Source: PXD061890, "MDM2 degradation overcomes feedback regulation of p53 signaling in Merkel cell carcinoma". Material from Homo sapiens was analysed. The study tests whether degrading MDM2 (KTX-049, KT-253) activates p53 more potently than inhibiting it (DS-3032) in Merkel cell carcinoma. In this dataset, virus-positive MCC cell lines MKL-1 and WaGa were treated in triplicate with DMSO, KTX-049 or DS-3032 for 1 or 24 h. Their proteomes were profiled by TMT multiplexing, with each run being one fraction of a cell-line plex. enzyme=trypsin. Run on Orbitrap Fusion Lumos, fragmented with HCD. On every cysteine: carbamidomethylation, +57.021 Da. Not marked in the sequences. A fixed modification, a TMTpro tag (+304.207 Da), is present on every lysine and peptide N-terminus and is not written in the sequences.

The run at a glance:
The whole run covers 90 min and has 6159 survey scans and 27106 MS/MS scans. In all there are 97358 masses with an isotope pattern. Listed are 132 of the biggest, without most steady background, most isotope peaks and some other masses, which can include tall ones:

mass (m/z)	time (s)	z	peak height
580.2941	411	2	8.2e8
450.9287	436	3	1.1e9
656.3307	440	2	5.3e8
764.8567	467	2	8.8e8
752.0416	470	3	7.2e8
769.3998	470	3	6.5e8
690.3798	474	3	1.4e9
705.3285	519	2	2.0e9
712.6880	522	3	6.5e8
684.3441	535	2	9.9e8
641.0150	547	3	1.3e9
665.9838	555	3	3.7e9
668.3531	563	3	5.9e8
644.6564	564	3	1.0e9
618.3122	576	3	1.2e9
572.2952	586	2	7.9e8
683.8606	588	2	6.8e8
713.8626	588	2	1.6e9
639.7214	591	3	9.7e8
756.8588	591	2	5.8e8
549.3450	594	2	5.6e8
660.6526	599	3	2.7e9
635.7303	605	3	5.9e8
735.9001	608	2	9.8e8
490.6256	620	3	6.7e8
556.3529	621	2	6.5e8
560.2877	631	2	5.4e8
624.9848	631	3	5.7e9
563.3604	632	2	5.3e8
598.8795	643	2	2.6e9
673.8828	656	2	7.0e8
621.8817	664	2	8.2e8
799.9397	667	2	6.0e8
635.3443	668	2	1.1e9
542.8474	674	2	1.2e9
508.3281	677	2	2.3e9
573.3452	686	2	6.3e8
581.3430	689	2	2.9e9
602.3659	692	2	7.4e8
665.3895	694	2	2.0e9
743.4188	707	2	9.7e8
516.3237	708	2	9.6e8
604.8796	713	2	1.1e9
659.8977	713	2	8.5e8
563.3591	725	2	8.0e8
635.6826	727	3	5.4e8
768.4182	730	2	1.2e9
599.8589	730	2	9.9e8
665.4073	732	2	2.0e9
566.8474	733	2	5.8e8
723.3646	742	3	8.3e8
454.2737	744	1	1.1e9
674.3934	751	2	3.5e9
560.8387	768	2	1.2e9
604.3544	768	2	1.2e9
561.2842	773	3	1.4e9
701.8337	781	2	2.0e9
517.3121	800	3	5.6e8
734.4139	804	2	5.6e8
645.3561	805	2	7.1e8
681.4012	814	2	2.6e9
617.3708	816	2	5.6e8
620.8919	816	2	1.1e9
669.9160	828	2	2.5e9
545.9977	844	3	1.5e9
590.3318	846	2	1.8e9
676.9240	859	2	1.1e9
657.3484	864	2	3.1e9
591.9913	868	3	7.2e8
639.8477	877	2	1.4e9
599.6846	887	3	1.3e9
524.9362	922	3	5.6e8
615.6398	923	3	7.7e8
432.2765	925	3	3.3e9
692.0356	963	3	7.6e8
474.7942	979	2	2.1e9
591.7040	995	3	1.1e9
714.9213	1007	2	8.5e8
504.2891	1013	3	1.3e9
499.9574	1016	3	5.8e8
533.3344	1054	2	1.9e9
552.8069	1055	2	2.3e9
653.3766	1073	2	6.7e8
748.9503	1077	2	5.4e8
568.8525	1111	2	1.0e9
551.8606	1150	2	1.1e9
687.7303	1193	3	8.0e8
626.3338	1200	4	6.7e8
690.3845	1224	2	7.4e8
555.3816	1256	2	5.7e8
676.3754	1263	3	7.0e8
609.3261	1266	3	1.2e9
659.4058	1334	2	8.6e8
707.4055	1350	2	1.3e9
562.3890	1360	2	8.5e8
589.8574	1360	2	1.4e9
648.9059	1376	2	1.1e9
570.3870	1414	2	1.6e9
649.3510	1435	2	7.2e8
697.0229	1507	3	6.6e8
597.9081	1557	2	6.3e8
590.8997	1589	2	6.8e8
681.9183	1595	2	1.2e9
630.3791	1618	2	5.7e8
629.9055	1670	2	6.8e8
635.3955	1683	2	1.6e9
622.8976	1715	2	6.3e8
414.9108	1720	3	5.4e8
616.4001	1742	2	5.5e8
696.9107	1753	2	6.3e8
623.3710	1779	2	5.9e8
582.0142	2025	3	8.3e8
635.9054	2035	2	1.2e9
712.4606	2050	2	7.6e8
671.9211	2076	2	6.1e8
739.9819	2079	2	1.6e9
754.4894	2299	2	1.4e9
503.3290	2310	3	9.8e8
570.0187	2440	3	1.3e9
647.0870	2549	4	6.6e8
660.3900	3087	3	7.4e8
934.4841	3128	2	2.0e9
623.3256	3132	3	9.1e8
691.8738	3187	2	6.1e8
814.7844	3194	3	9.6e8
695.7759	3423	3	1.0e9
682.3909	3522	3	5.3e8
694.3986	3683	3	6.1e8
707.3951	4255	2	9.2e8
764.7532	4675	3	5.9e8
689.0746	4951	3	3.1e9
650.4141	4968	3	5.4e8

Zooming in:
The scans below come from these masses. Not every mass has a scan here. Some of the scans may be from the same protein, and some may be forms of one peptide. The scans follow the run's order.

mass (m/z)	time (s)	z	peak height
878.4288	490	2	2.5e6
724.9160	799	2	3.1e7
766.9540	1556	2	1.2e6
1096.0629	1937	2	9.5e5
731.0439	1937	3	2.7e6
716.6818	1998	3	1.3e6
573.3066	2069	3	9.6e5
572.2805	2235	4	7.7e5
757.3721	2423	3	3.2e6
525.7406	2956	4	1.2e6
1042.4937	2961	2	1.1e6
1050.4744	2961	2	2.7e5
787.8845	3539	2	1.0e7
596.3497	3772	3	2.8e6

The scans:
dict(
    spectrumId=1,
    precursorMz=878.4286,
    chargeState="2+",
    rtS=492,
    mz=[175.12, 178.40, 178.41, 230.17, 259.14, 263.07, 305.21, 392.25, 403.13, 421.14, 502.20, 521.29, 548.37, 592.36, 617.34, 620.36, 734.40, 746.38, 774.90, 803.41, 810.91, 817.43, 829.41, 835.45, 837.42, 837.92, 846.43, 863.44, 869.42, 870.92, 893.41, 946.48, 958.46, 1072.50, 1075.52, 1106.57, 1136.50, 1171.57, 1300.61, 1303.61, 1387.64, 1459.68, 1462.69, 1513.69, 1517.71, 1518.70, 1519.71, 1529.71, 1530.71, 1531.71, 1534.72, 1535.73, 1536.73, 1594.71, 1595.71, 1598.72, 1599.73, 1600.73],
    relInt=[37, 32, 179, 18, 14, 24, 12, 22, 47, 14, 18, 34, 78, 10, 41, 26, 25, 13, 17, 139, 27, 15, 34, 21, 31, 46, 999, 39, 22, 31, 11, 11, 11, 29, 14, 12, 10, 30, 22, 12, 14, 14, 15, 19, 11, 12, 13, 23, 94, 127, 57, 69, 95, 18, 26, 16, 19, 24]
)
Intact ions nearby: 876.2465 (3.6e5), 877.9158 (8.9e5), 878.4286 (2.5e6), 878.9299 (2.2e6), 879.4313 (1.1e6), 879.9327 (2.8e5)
First choice: SEVNEM[Oxidation]ENNLTR, probability 99%
Peaks accounted for:
175.12 y1
259.14 y2-NH3
305.21 tag ion
392.25 b1
521.29 b2
592.36 a3
617.34 y5
620.36 b3
734.40 b4
746.38 y6
829.41 y7-CH4SO
835.45 a5
846.43 parent-CH4SO 2+
863.44 b5
869.42 parent-H2O 2+
893.41 y7
946.48 b6-CH4SO
958.46 y8-CH4SO
1072.50 y9-CH4SO
1075.52 b7-CH4SO
1136.50 y9
1171.57 y10-CH4SO
1300.61 y11-CH4SO
1303.61 b9-CH4SO
1462.69 b10-H2O

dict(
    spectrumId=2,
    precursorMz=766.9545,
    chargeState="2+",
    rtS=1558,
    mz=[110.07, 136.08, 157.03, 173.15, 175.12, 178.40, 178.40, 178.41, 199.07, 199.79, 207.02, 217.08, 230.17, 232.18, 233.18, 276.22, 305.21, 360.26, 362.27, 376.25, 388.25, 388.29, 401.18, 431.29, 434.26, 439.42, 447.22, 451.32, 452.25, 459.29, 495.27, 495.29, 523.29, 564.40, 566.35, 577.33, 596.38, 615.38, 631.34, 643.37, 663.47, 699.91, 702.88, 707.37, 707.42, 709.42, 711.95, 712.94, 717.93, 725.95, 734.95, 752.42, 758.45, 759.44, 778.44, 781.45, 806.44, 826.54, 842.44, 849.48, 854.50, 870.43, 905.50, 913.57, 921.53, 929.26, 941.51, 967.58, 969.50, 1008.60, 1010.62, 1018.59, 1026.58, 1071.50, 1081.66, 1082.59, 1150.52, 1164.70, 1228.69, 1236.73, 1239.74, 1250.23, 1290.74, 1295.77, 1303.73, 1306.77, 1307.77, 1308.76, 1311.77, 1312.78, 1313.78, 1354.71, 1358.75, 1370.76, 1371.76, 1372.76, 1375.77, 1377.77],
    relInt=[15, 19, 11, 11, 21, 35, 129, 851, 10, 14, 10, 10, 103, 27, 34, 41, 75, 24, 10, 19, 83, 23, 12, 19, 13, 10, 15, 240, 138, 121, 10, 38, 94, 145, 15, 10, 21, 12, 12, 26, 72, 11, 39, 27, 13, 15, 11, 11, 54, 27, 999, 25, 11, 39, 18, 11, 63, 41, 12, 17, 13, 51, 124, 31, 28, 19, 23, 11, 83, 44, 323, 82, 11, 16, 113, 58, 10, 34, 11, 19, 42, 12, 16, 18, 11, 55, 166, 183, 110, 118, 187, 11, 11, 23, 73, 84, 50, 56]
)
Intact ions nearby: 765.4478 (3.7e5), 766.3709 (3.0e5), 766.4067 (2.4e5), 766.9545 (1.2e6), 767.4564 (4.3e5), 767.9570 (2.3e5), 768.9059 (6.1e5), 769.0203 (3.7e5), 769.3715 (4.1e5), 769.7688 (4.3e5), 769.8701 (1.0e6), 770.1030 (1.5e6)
First choice: M[Oxidation]APSYVLK, probability 99%
Peaks accounted for:
136.08 imm(Y)
305.21 tag ion
447.22 int(PSYV)
451.32 y1
452.25 b1
459.29 b2-CH4SO
495.29 a2
523.29 b2
564.40 y2
643.37 b4-CH4SO
663.47 y3
707.37 b4
734.95 parent-CH4SO 2+
806.44 b5-CH4SO
826.54 y4
842.44 a5
870.43 b5
905.50 b6-CH4SO
913.57 y5
941.51 a6
969.50 b6
1010.62 y6
1018.59 b7-CH4SO
1081.66 y7
1082.59 b7

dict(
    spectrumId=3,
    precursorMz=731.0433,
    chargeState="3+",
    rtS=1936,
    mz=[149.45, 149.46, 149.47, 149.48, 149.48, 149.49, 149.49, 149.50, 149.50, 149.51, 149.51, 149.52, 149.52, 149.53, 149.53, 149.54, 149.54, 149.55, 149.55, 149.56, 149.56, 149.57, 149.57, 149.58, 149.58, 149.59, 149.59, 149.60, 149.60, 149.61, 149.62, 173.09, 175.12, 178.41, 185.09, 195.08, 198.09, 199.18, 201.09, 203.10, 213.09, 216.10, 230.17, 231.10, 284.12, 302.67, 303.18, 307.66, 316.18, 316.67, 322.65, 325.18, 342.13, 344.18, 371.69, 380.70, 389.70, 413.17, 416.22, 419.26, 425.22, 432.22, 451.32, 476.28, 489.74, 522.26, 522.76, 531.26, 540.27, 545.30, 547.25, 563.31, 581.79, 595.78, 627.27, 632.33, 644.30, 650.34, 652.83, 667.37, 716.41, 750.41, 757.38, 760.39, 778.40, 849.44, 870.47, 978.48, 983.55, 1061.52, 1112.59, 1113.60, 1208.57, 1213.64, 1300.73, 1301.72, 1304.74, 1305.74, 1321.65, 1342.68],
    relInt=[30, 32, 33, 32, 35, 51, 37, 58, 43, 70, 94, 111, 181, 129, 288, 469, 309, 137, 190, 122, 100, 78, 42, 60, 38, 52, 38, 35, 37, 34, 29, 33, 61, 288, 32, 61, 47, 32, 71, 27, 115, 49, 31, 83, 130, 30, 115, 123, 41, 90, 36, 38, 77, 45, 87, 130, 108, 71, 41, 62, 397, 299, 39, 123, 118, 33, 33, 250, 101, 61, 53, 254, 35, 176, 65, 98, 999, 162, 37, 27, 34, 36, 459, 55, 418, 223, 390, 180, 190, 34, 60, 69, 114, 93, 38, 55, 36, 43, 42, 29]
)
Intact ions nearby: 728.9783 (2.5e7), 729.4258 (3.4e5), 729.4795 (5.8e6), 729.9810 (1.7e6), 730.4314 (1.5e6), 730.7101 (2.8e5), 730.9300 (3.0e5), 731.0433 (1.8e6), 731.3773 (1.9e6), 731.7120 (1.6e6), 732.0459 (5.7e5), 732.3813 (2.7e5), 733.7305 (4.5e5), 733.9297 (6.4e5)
First choice: GGGSSQAETELLIPDEAGR, probability 99%
Peaks accounted for:
173.09 int(AE-CO)
175.12 y1
185.09 int(PD-CO)
198.09 int(SQ-H2O)
201.09 int(AE)
203.10 int(ET-CO)
213.09 int(PD)
216.10 int(SQ)
231.10 int(ET)
303.18 y3
322.65 y6 2+
342.13 int(PDE)
344.18 int(TEL)
413.17 int(PDEA)
419.26 b2
432.22 y4
476.28 b3
545.30 b4-H2O
547.25 y5
563.31 b4
627.27 y6-NH3
632.33 b5-H2O
644.30 y6
650.34 b5
750.41 a6
757.38 y7
760.39 b6-H2O
778.40 b6
849.44 b7
870.47 y8
978.48 b8
983.55 y9
1061.52 b9-H2O
1112.59 y10
1113.60 y10 iso1
1208.57 b10
1213.64 y11
1321.65 b11
1342.68 y12

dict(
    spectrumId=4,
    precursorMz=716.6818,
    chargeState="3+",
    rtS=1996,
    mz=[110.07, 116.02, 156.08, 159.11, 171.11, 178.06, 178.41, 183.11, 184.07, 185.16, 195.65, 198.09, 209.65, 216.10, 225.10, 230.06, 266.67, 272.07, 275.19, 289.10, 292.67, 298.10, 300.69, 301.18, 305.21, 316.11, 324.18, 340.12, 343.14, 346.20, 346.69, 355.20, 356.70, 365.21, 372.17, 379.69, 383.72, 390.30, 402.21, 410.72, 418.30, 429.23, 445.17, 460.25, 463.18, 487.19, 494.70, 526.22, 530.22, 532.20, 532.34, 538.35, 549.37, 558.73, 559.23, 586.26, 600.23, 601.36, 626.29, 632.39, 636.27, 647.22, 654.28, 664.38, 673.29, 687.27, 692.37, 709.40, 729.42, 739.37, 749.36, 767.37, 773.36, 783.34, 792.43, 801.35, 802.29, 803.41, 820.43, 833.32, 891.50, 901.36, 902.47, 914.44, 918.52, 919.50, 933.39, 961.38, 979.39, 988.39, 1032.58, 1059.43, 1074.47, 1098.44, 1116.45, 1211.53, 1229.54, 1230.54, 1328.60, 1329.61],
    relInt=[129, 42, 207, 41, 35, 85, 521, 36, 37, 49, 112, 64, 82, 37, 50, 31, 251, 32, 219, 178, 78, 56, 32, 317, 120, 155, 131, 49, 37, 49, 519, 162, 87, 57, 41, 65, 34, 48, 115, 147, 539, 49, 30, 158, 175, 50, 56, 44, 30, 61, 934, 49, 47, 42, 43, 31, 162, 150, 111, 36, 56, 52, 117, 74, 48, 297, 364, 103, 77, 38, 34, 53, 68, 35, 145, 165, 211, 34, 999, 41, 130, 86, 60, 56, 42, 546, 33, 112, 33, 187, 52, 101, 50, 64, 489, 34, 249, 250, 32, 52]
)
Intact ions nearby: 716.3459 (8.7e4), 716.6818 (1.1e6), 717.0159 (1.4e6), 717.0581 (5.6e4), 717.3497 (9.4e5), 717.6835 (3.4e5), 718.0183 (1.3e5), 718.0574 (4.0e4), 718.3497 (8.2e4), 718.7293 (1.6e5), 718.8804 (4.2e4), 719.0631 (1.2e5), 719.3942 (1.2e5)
First choice: LNCQVIGASVDSHFCH, probability 99%
Peaks accounted for:
110.07 imm(H)
156.08 y1
171.11 int(IG)
198.09 int(GAS-H2O)
216.10 int(GAS)
225.10 int(SH)
289.10 int(CQ)
298.10 y2-H2O
305.21 tag ion
316.11 y2
340.12 int(DSH)
372.17 int(SHF)
390.30 a1
418.30 b1
445.17 y3-H2O
463.18 y3
487.19 int(DSHF)
494.70 y8 2+
530.22 y9 2+
532.20 int(SHFC)
532.34 b2
558.73 y10 2+
559.23 y10 2+ iso1
600.23 y4
664.38 a3
687.27 y5
692.37 b3
792.43 a4
802.29 y6
803.41 b4-NH3
820.43 b4
891.50 a5
901.36 y7
902.47 b5-NH3
919.50 b5
988.39 y8
1032.58 b6
1059.43 y9
1098.44 y10-H2O
1116.45 y10
1211.53 y11-H2O
1229.54 y11
1230.54 y11 iso1
1328.60 y12
1329.61 y12 iso1

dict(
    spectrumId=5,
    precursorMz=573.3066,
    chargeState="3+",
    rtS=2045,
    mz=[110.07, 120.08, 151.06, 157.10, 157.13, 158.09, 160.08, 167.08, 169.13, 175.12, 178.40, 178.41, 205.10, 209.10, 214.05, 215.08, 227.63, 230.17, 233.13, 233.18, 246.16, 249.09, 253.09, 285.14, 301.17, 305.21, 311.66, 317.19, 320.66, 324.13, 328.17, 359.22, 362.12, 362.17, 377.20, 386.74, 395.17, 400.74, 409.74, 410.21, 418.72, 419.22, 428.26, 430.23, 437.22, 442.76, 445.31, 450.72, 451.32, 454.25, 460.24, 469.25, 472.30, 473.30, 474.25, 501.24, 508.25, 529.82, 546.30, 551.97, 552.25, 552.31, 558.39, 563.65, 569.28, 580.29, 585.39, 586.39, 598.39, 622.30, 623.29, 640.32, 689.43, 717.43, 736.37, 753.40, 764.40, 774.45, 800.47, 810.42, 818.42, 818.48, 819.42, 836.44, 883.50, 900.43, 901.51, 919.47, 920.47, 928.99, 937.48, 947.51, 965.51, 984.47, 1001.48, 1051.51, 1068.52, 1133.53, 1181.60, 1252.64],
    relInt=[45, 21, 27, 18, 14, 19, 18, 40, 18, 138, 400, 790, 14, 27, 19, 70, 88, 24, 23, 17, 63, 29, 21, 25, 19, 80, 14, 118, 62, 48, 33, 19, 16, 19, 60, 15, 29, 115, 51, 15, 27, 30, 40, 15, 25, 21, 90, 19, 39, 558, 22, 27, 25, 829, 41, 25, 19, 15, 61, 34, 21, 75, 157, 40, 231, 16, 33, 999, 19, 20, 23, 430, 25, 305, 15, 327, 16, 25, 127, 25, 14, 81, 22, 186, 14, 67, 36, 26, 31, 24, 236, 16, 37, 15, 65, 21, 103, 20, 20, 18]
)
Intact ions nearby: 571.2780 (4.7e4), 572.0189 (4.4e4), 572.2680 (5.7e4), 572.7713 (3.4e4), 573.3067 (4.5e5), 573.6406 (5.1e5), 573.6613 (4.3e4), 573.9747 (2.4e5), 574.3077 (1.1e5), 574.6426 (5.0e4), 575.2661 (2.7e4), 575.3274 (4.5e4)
First choice: PAIMTM[Oxidation]LADHAAR, probability 99%
Peaks accounted for:
110.07 imm(H)
158.09 y1-NH3
175.12 y1
209.10 int(HA)
227.63 y4 2+
246.16 y2
249.09 int(TM[Oxidation])
253.09 int(DH)
285.14 y5 2+
305.21 tag ion
311.66 y6-H2O 2+
317.19 y3
320.66 y6 2+
324.13 int(ADH)
362.17 int(TM[Oxidation]L)
377.20 y7 2+
395.17 int(ADHA)
418.72 y8-CH4SO 2+
437.22 y4-NH3
445.31 a2
450.72 y8 2+
454.25 y4
469.25 y9-CH4SO 2+
473.30 b2
501.24 y9 2+
551.97 parent-CH4SO 3+
552.25 y5-NH3
558.39 a3
569.28 y5
586.39 b3
622.30 y6-H2O
623.29 y6-NH3
640.32 y6
689.43 a4
717.43 b4
736.37 y7-NH3
753.40 y7
800.47 b5-H2O
818.48 b5
836.44 y8-CH4SO
900.43 y8
901.51 b6-CH4SO
937.48 y9-CH4SO
947.51 b6-H2O
965.51 b6
1001.48 y9
1068.52 y10-CH4SO
1181.60 y11-CH4SO
1252.64 y12-CH4SO

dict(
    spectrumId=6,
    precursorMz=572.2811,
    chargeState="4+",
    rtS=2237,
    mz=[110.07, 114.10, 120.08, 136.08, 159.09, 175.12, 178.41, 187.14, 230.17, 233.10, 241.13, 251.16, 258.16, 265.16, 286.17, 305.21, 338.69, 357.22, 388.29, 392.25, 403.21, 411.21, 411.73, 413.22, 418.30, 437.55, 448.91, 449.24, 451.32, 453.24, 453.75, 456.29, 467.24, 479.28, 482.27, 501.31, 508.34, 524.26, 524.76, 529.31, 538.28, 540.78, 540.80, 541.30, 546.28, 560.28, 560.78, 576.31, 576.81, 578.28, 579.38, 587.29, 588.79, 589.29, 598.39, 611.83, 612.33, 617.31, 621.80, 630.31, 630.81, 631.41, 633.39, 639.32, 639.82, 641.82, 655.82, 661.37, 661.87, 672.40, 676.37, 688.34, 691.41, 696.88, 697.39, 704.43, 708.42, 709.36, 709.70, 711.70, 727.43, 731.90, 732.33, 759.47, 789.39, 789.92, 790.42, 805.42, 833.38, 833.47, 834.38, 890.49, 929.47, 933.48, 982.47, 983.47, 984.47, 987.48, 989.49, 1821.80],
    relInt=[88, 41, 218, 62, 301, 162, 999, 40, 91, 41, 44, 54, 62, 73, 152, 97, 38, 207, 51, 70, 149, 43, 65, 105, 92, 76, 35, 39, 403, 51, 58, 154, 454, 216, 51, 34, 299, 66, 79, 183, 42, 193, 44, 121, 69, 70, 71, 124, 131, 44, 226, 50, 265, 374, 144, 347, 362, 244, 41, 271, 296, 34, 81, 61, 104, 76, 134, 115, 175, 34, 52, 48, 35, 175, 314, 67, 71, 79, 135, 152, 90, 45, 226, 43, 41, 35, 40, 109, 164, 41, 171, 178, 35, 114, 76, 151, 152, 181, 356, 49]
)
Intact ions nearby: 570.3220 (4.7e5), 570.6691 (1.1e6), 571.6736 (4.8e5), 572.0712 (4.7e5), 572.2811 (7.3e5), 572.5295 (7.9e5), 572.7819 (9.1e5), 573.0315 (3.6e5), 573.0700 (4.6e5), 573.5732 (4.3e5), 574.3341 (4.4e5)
First choice: SHFEQWGTLTDCVVM[Oxidation]R, probability 99%
Peaks accounted for:
110.07 imm(H)
120.08 imm(F)
159.09 imm(W)
175.12 y1
258.16 y2-CH4SO
265.16 b2 2+
305.21 tag ion
338.69 b3 2+
357.22 y3-CH4SO
392.25 b1
403.21 b4 2+
456.29 y4-CH4SO
467.24 b5 2+
501.31 a2
529.31 b2
560.28 b6 2+
560.78 b6 2+ iso1
588.79 b7 2+
589.29 b7 2+ iso1
630.31 b8-H2O 2+
630.81 b8-H2O 2+ iso1
639.32 b8 2+
676.37 b3
805.42 b4
933.48 b5

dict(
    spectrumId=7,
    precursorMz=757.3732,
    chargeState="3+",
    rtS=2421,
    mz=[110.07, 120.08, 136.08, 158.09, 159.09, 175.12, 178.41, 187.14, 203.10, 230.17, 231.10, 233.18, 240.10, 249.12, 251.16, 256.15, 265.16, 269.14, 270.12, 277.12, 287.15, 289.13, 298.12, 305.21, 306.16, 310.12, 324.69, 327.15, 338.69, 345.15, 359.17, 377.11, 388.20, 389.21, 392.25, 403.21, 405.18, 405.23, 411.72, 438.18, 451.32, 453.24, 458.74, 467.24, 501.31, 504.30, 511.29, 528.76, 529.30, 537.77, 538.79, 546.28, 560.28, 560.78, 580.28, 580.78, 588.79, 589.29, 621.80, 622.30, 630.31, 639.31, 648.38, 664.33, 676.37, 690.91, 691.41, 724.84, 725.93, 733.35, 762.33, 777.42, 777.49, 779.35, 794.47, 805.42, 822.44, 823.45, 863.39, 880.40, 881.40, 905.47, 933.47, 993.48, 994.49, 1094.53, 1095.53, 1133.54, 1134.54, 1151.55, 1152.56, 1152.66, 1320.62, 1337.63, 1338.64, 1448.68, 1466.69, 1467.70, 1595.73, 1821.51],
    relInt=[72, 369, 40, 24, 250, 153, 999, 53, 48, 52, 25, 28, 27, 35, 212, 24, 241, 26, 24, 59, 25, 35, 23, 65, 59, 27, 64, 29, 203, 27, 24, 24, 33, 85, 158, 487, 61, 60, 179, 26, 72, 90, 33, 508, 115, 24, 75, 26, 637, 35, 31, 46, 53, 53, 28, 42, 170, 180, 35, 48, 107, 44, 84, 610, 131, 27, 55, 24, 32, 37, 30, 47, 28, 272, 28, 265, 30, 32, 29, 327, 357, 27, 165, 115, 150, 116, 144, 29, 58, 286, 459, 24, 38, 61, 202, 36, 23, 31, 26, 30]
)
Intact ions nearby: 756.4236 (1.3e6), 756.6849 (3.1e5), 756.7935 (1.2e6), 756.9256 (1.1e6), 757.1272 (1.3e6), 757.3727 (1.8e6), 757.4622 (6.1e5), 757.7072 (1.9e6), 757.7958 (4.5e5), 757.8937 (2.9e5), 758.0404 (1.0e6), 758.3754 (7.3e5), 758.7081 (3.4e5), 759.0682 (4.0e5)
Compared with scan 6, this peptide measures about 16.00 Da lighter. Shared peaks include scan 6's b4, b4 2+, b5, b5 2+, b6 2+, b7 2+, b8 2+ and y1.
First choice: SHFEQWGTLTDCVVMR, probability 99%
Peaks accounted for:
110.07 imm(H)
120.08 imm(F)
158.09 y1-NH3
159.09 imm(W)
175.12 y1
249.12 int(FE-CO)
256.15 b2-H2O 2+
265.16 b2 2+
277.12 int(FE)
289.13 y2-NH3
305.21 tag ion
306.16 y2
327.15 int(WGT-H2O)
338.69 b3 2+
345.15 int(WGT)
359.17 int(CVV)
377.11 int(TDC)
388.20 y3-NH3
392.25 b1
403.21 b4 2+
405.18 int(FEQ)
405.23 y3
467.24 b5 2+
501.31 a2
504.30 y4
511.29 b2-H2O
529.30 b2
560.28 b6 2+
560.78 b6 2+ iso1
580.28 b7-NH3 2+
588.79 b7 2+
589.29 b7 2+ iso1
630.31 b8-H2O 2+
639.31 b8 2+
648.38 a3
664.33 y5
676.37 b3
733.35 y12 2+
777.42 a4
779.35 y6
805.42 b4
880.40 y7
881.40 y7 iso1
905.47 a5
933.47 b5
993.48 y8
1094.53 y9
1095.53 y9 iso1
1133.54 y10-H2O
1151.55 y10
1337.63 y11

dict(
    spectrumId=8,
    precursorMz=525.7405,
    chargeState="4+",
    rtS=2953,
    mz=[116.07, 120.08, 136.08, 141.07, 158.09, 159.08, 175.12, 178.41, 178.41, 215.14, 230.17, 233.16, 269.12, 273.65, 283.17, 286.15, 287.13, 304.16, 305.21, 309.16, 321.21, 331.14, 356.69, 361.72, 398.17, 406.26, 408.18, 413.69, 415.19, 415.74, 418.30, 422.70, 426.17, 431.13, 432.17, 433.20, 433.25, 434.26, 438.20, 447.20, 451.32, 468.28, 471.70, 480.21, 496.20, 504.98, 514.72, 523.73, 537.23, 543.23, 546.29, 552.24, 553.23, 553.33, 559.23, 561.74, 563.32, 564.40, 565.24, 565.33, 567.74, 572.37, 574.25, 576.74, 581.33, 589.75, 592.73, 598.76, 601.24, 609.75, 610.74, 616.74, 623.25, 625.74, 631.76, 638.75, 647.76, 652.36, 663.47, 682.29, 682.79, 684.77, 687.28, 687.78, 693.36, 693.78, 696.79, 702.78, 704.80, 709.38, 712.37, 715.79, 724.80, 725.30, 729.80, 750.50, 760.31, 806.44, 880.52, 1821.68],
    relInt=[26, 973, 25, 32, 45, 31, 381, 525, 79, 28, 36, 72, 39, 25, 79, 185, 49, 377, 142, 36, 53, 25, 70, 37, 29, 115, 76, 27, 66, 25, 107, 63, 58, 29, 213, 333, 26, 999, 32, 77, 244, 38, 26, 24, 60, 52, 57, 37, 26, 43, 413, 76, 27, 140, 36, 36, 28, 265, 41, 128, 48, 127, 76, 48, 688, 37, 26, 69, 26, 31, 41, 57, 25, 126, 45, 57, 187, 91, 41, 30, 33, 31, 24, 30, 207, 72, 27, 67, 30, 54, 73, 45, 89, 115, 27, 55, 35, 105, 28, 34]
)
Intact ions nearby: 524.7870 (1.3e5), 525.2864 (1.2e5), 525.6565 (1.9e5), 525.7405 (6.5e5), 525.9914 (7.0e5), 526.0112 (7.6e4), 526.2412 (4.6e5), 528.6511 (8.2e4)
First choice: EFAGEDTSDLFLEER + a calcium ion in place of two protons (+37.947 Da) (site open), probability 90%
Peaks accounted for:
120.08 imm(F)
158.09 y1-NH3
175.12 y1
273.65 y4 2+
286.15 y2-H2O
287.13 y2-NH3
304.16 y2
305.21 tag ion
406.26 a1
415.19 y3-H2O
433.20 y3
434.26 b1
471.70 y7-NH3 2+
480.21 y7 2+
514.72 y8-H2O 2+
523.73 y8 2+
546.29 y4
553.33 a2
563.32 b2-H2O
565.24 y9-H2O 2+
574.25 y9 2+
581.33 b2
623.25 y10-NH3 2+
631.76 y10 2+
652.36 b3
687.28 y11-H2O 2+
687.78 y11-H2O 2+ iso1
693.36 y5
709.38 b4
715.79 y12-H2O 2+
724.80 y12 2+
725.30 y12 2+ iso1
760.31 y13 2+
806.44 y6

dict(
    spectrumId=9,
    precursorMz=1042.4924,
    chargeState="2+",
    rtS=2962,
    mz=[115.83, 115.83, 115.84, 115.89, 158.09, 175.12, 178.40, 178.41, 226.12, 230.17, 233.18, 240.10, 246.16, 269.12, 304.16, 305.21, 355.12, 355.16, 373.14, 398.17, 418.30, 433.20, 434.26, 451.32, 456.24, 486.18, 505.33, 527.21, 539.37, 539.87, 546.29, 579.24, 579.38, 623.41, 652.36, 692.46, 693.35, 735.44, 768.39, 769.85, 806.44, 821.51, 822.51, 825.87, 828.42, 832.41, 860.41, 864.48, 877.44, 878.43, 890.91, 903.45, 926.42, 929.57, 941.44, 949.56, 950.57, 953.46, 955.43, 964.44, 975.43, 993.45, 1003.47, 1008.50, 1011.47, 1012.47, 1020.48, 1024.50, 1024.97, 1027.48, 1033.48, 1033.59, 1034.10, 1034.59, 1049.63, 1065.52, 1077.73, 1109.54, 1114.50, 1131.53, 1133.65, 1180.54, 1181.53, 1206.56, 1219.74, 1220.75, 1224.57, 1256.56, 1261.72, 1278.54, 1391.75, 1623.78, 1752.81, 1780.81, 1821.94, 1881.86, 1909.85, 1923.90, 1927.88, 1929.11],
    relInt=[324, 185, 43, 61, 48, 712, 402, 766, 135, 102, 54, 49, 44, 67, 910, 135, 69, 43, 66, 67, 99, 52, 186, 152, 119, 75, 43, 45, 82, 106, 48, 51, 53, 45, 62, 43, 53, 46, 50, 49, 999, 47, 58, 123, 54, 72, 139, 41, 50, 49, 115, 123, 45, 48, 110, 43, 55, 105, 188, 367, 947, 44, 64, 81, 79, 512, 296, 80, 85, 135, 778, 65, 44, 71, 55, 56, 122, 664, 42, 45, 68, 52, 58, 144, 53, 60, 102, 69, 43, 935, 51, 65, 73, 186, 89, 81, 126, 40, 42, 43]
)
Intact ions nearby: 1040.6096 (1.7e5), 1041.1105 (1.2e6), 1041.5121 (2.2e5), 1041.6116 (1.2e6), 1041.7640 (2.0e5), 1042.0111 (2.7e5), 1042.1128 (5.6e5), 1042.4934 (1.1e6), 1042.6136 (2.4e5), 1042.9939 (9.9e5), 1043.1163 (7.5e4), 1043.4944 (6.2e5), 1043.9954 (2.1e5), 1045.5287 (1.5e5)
Relative to scan 8, this peptide measures about 15.96 Da lighter. Recurring here: that scan's b1, b3, y1, y2, y3, y4, y5 and y6.
First choice: EFAGEDTSDLFLEER, carrying a sodium ion in place of a proton (+21.982 Da) at an undetermined site, probability 90%
Peaks accounted for:
158.09 y1-NH3
175.12 y1
304.16 y2
305.21 tag ion
433.20 y3
434.26 b1
546.29 y4
652.36 b3
693.35 y5
806.44 y6
825.87 y14 2+
832.41 a5
860.41 b5
903.45 y7-H2O
975.43 b6
1008.50 y8
1033.48 parent-H2O 2+
1109.54 y9
1206.56 y10-H2O
1224.57 y10
1278.54 b9
1752.81 a13
1780.81 b13
1881.86 a14
1909.85 b14

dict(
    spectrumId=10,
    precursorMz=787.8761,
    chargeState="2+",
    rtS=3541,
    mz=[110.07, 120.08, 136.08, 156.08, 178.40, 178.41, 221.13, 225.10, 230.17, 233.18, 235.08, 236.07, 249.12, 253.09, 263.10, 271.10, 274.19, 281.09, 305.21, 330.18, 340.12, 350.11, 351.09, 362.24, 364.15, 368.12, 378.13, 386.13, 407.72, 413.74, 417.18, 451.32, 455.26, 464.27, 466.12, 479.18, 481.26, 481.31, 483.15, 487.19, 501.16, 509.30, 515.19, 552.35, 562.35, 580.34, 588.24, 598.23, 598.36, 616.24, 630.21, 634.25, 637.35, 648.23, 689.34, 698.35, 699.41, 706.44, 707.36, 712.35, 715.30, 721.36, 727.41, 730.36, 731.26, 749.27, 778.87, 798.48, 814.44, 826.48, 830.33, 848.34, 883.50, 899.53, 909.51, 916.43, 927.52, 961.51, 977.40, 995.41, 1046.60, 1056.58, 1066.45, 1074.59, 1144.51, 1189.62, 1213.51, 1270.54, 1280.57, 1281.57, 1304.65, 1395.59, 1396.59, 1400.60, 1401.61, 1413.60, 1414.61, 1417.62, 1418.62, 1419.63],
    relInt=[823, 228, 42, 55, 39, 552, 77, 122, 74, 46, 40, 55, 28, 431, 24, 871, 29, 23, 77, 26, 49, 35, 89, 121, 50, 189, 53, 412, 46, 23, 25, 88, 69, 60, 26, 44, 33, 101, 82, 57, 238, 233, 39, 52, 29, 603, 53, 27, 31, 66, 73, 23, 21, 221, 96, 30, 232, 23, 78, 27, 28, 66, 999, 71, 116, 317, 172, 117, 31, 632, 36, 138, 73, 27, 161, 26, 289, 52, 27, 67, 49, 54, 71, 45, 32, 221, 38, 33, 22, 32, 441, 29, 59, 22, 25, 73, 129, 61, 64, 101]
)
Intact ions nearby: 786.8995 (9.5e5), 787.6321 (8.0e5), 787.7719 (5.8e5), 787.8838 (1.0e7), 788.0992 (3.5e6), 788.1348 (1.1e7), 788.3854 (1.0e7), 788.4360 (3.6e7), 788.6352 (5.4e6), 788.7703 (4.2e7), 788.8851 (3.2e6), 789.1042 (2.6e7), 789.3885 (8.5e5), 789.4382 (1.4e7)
First choice: GFAFVTFDDHD, probability 99%
Peaks accounted for:
110.07 imm(H)
120.08 imm(F)
221.13 int(TF-CO)
249.12 int(TF)
253.09 y2-H2O
263.10 int(FD)
271.10 y2
305.21 tag ion
362.24 b1
364.15 int(TFD)
368.12 y3-H2O
378.13 int(FDD)
386.13 y3
479.18 int(TFDD)
481.31 a2
483.15 y4-H2O
501.16 y4
509.30 b2
515.19 int(FDDH)
552.35 a3
580.34 b3
630.21 y5-H2O
648.23 y5
699.41 a4
712.35 b10-H2O 2+
721.36 b10 2+
727.41 b4
731.26 y6-H2O
749.27 y6
778.87 parent-H2O 2+
798.48 a5
826.48 b5
830.33 y7-H2O
848.34 y7
899.53 a6
909.51 b6-H2O
927.52 b6
977.40 y8-H2O
995.41 y8
1046.60 a7
1056.58 b7-H2O
1066.45 y9
1074.59 b7
1189.62 b8
1213.51 y10
1304.65 b9

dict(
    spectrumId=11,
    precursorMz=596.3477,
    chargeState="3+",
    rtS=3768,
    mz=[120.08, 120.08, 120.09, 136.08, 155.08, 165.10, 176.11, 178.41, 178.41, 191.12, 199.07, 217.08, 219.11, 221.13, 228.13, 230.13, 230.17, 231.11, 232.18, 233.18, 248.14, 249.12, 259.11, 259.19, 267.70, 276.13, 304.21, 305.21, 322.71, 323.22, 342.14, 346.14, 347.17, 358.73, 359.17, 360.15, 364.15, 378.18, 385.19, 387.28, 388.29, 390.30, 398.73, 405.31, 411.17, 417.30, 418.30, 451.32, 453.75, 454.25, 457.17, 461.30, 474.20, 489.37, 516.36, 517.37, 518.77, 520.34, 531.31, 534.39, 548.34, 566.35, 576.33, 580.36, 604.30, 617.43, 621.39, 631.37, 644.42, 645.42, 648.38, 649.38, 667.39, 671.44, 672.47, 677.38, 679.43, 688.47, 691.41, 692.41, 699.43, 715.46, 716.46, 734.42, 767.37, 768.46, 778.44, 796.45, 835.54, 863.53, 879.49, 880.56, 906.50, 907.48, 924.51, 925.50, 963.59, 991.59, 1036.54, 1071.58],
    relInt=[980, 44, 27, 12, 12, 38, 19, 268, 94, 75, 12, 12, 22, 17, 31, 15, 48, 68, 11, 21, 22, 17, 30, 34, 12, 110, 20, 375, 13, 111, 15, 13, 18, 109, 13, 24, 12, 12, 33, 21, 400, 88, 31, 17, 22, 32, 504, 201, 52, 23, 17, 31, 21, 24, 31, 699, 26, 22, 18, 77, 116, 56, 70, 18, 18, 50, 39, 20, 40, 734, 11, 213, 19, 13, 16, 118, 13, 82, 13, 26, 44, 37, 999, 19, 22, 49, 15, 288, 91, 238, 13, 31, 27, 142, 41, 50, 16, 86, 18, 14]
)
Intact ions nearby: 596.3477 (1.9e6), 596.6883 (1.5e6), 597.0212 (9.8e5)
First choice: not identified

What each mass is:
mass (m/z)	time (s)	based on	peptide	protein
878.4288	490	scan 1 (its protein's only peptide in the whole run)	SEVNEM[Oxidation]ENNLTR	TAB2 (rests on one peptide)
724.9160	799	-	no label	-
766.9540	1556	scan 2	M[Oxidation]APSYVLK	USP20
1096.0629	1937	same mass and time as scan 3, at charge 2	GGGSSQAETELLIPDEAGR	USP20
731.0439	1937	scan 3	GGGSSQAETELLIPDEAGR	USP20
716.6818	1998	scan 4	LNCQVIGASVDSHFCH	PRDX1
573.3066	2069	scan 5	PAIMTM[Oxidation]LADHAAR	XPO1
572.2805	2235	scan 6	SHFEQWGTLTDCVVM[Oxidation]R	HNRNPA1 (or a close relative)
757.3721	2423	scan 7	SHFEQWGTLTDCVVMR	HNRNPA1 (or a close relative)
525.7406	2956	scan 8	EFAGEDTSDLFLEER with a calcium ion in place of two protons (+37.947 Da); the site is not settled	XPO1
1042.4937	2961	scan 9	EFAGEDTSDLFLEER and a sodium ion in place of a proton (+21.982 Da), position not fixed by the fragments	XPO1
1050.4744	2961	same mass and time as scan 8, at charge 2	EFAGEDTSDLFLEER plus a calcium ion in place of two protons (+37.947 Da), site not determined	XPO1
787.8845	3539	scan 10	GFAFVTFDDHD	HNRNPA1 (or a close relative)
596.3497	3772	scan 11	no label	-

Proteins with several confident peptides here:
- Scans 2 and 3: 2 peptides of Ubiquitin carboxyl-terminal hydrolase 20 (USP20, Q9Y2K6). These scans cover residues 301-319 and 417-424 of its 914 residues.
- Scans 5, 8 and 9: 2 peptides of Exportin-1 (XPO1, O14980). These scans cover residues 2-14 and 1024-1038 of its 1071 residues.
- Scans 6, 7 and 10: 2 peptides of Heterogeneous nuclear ribonucleoprotein A1 (HNRNPA1, P09651). These scans cover residues 32-47 and 147-157 of its 372 residues. Each could also come from a close relative.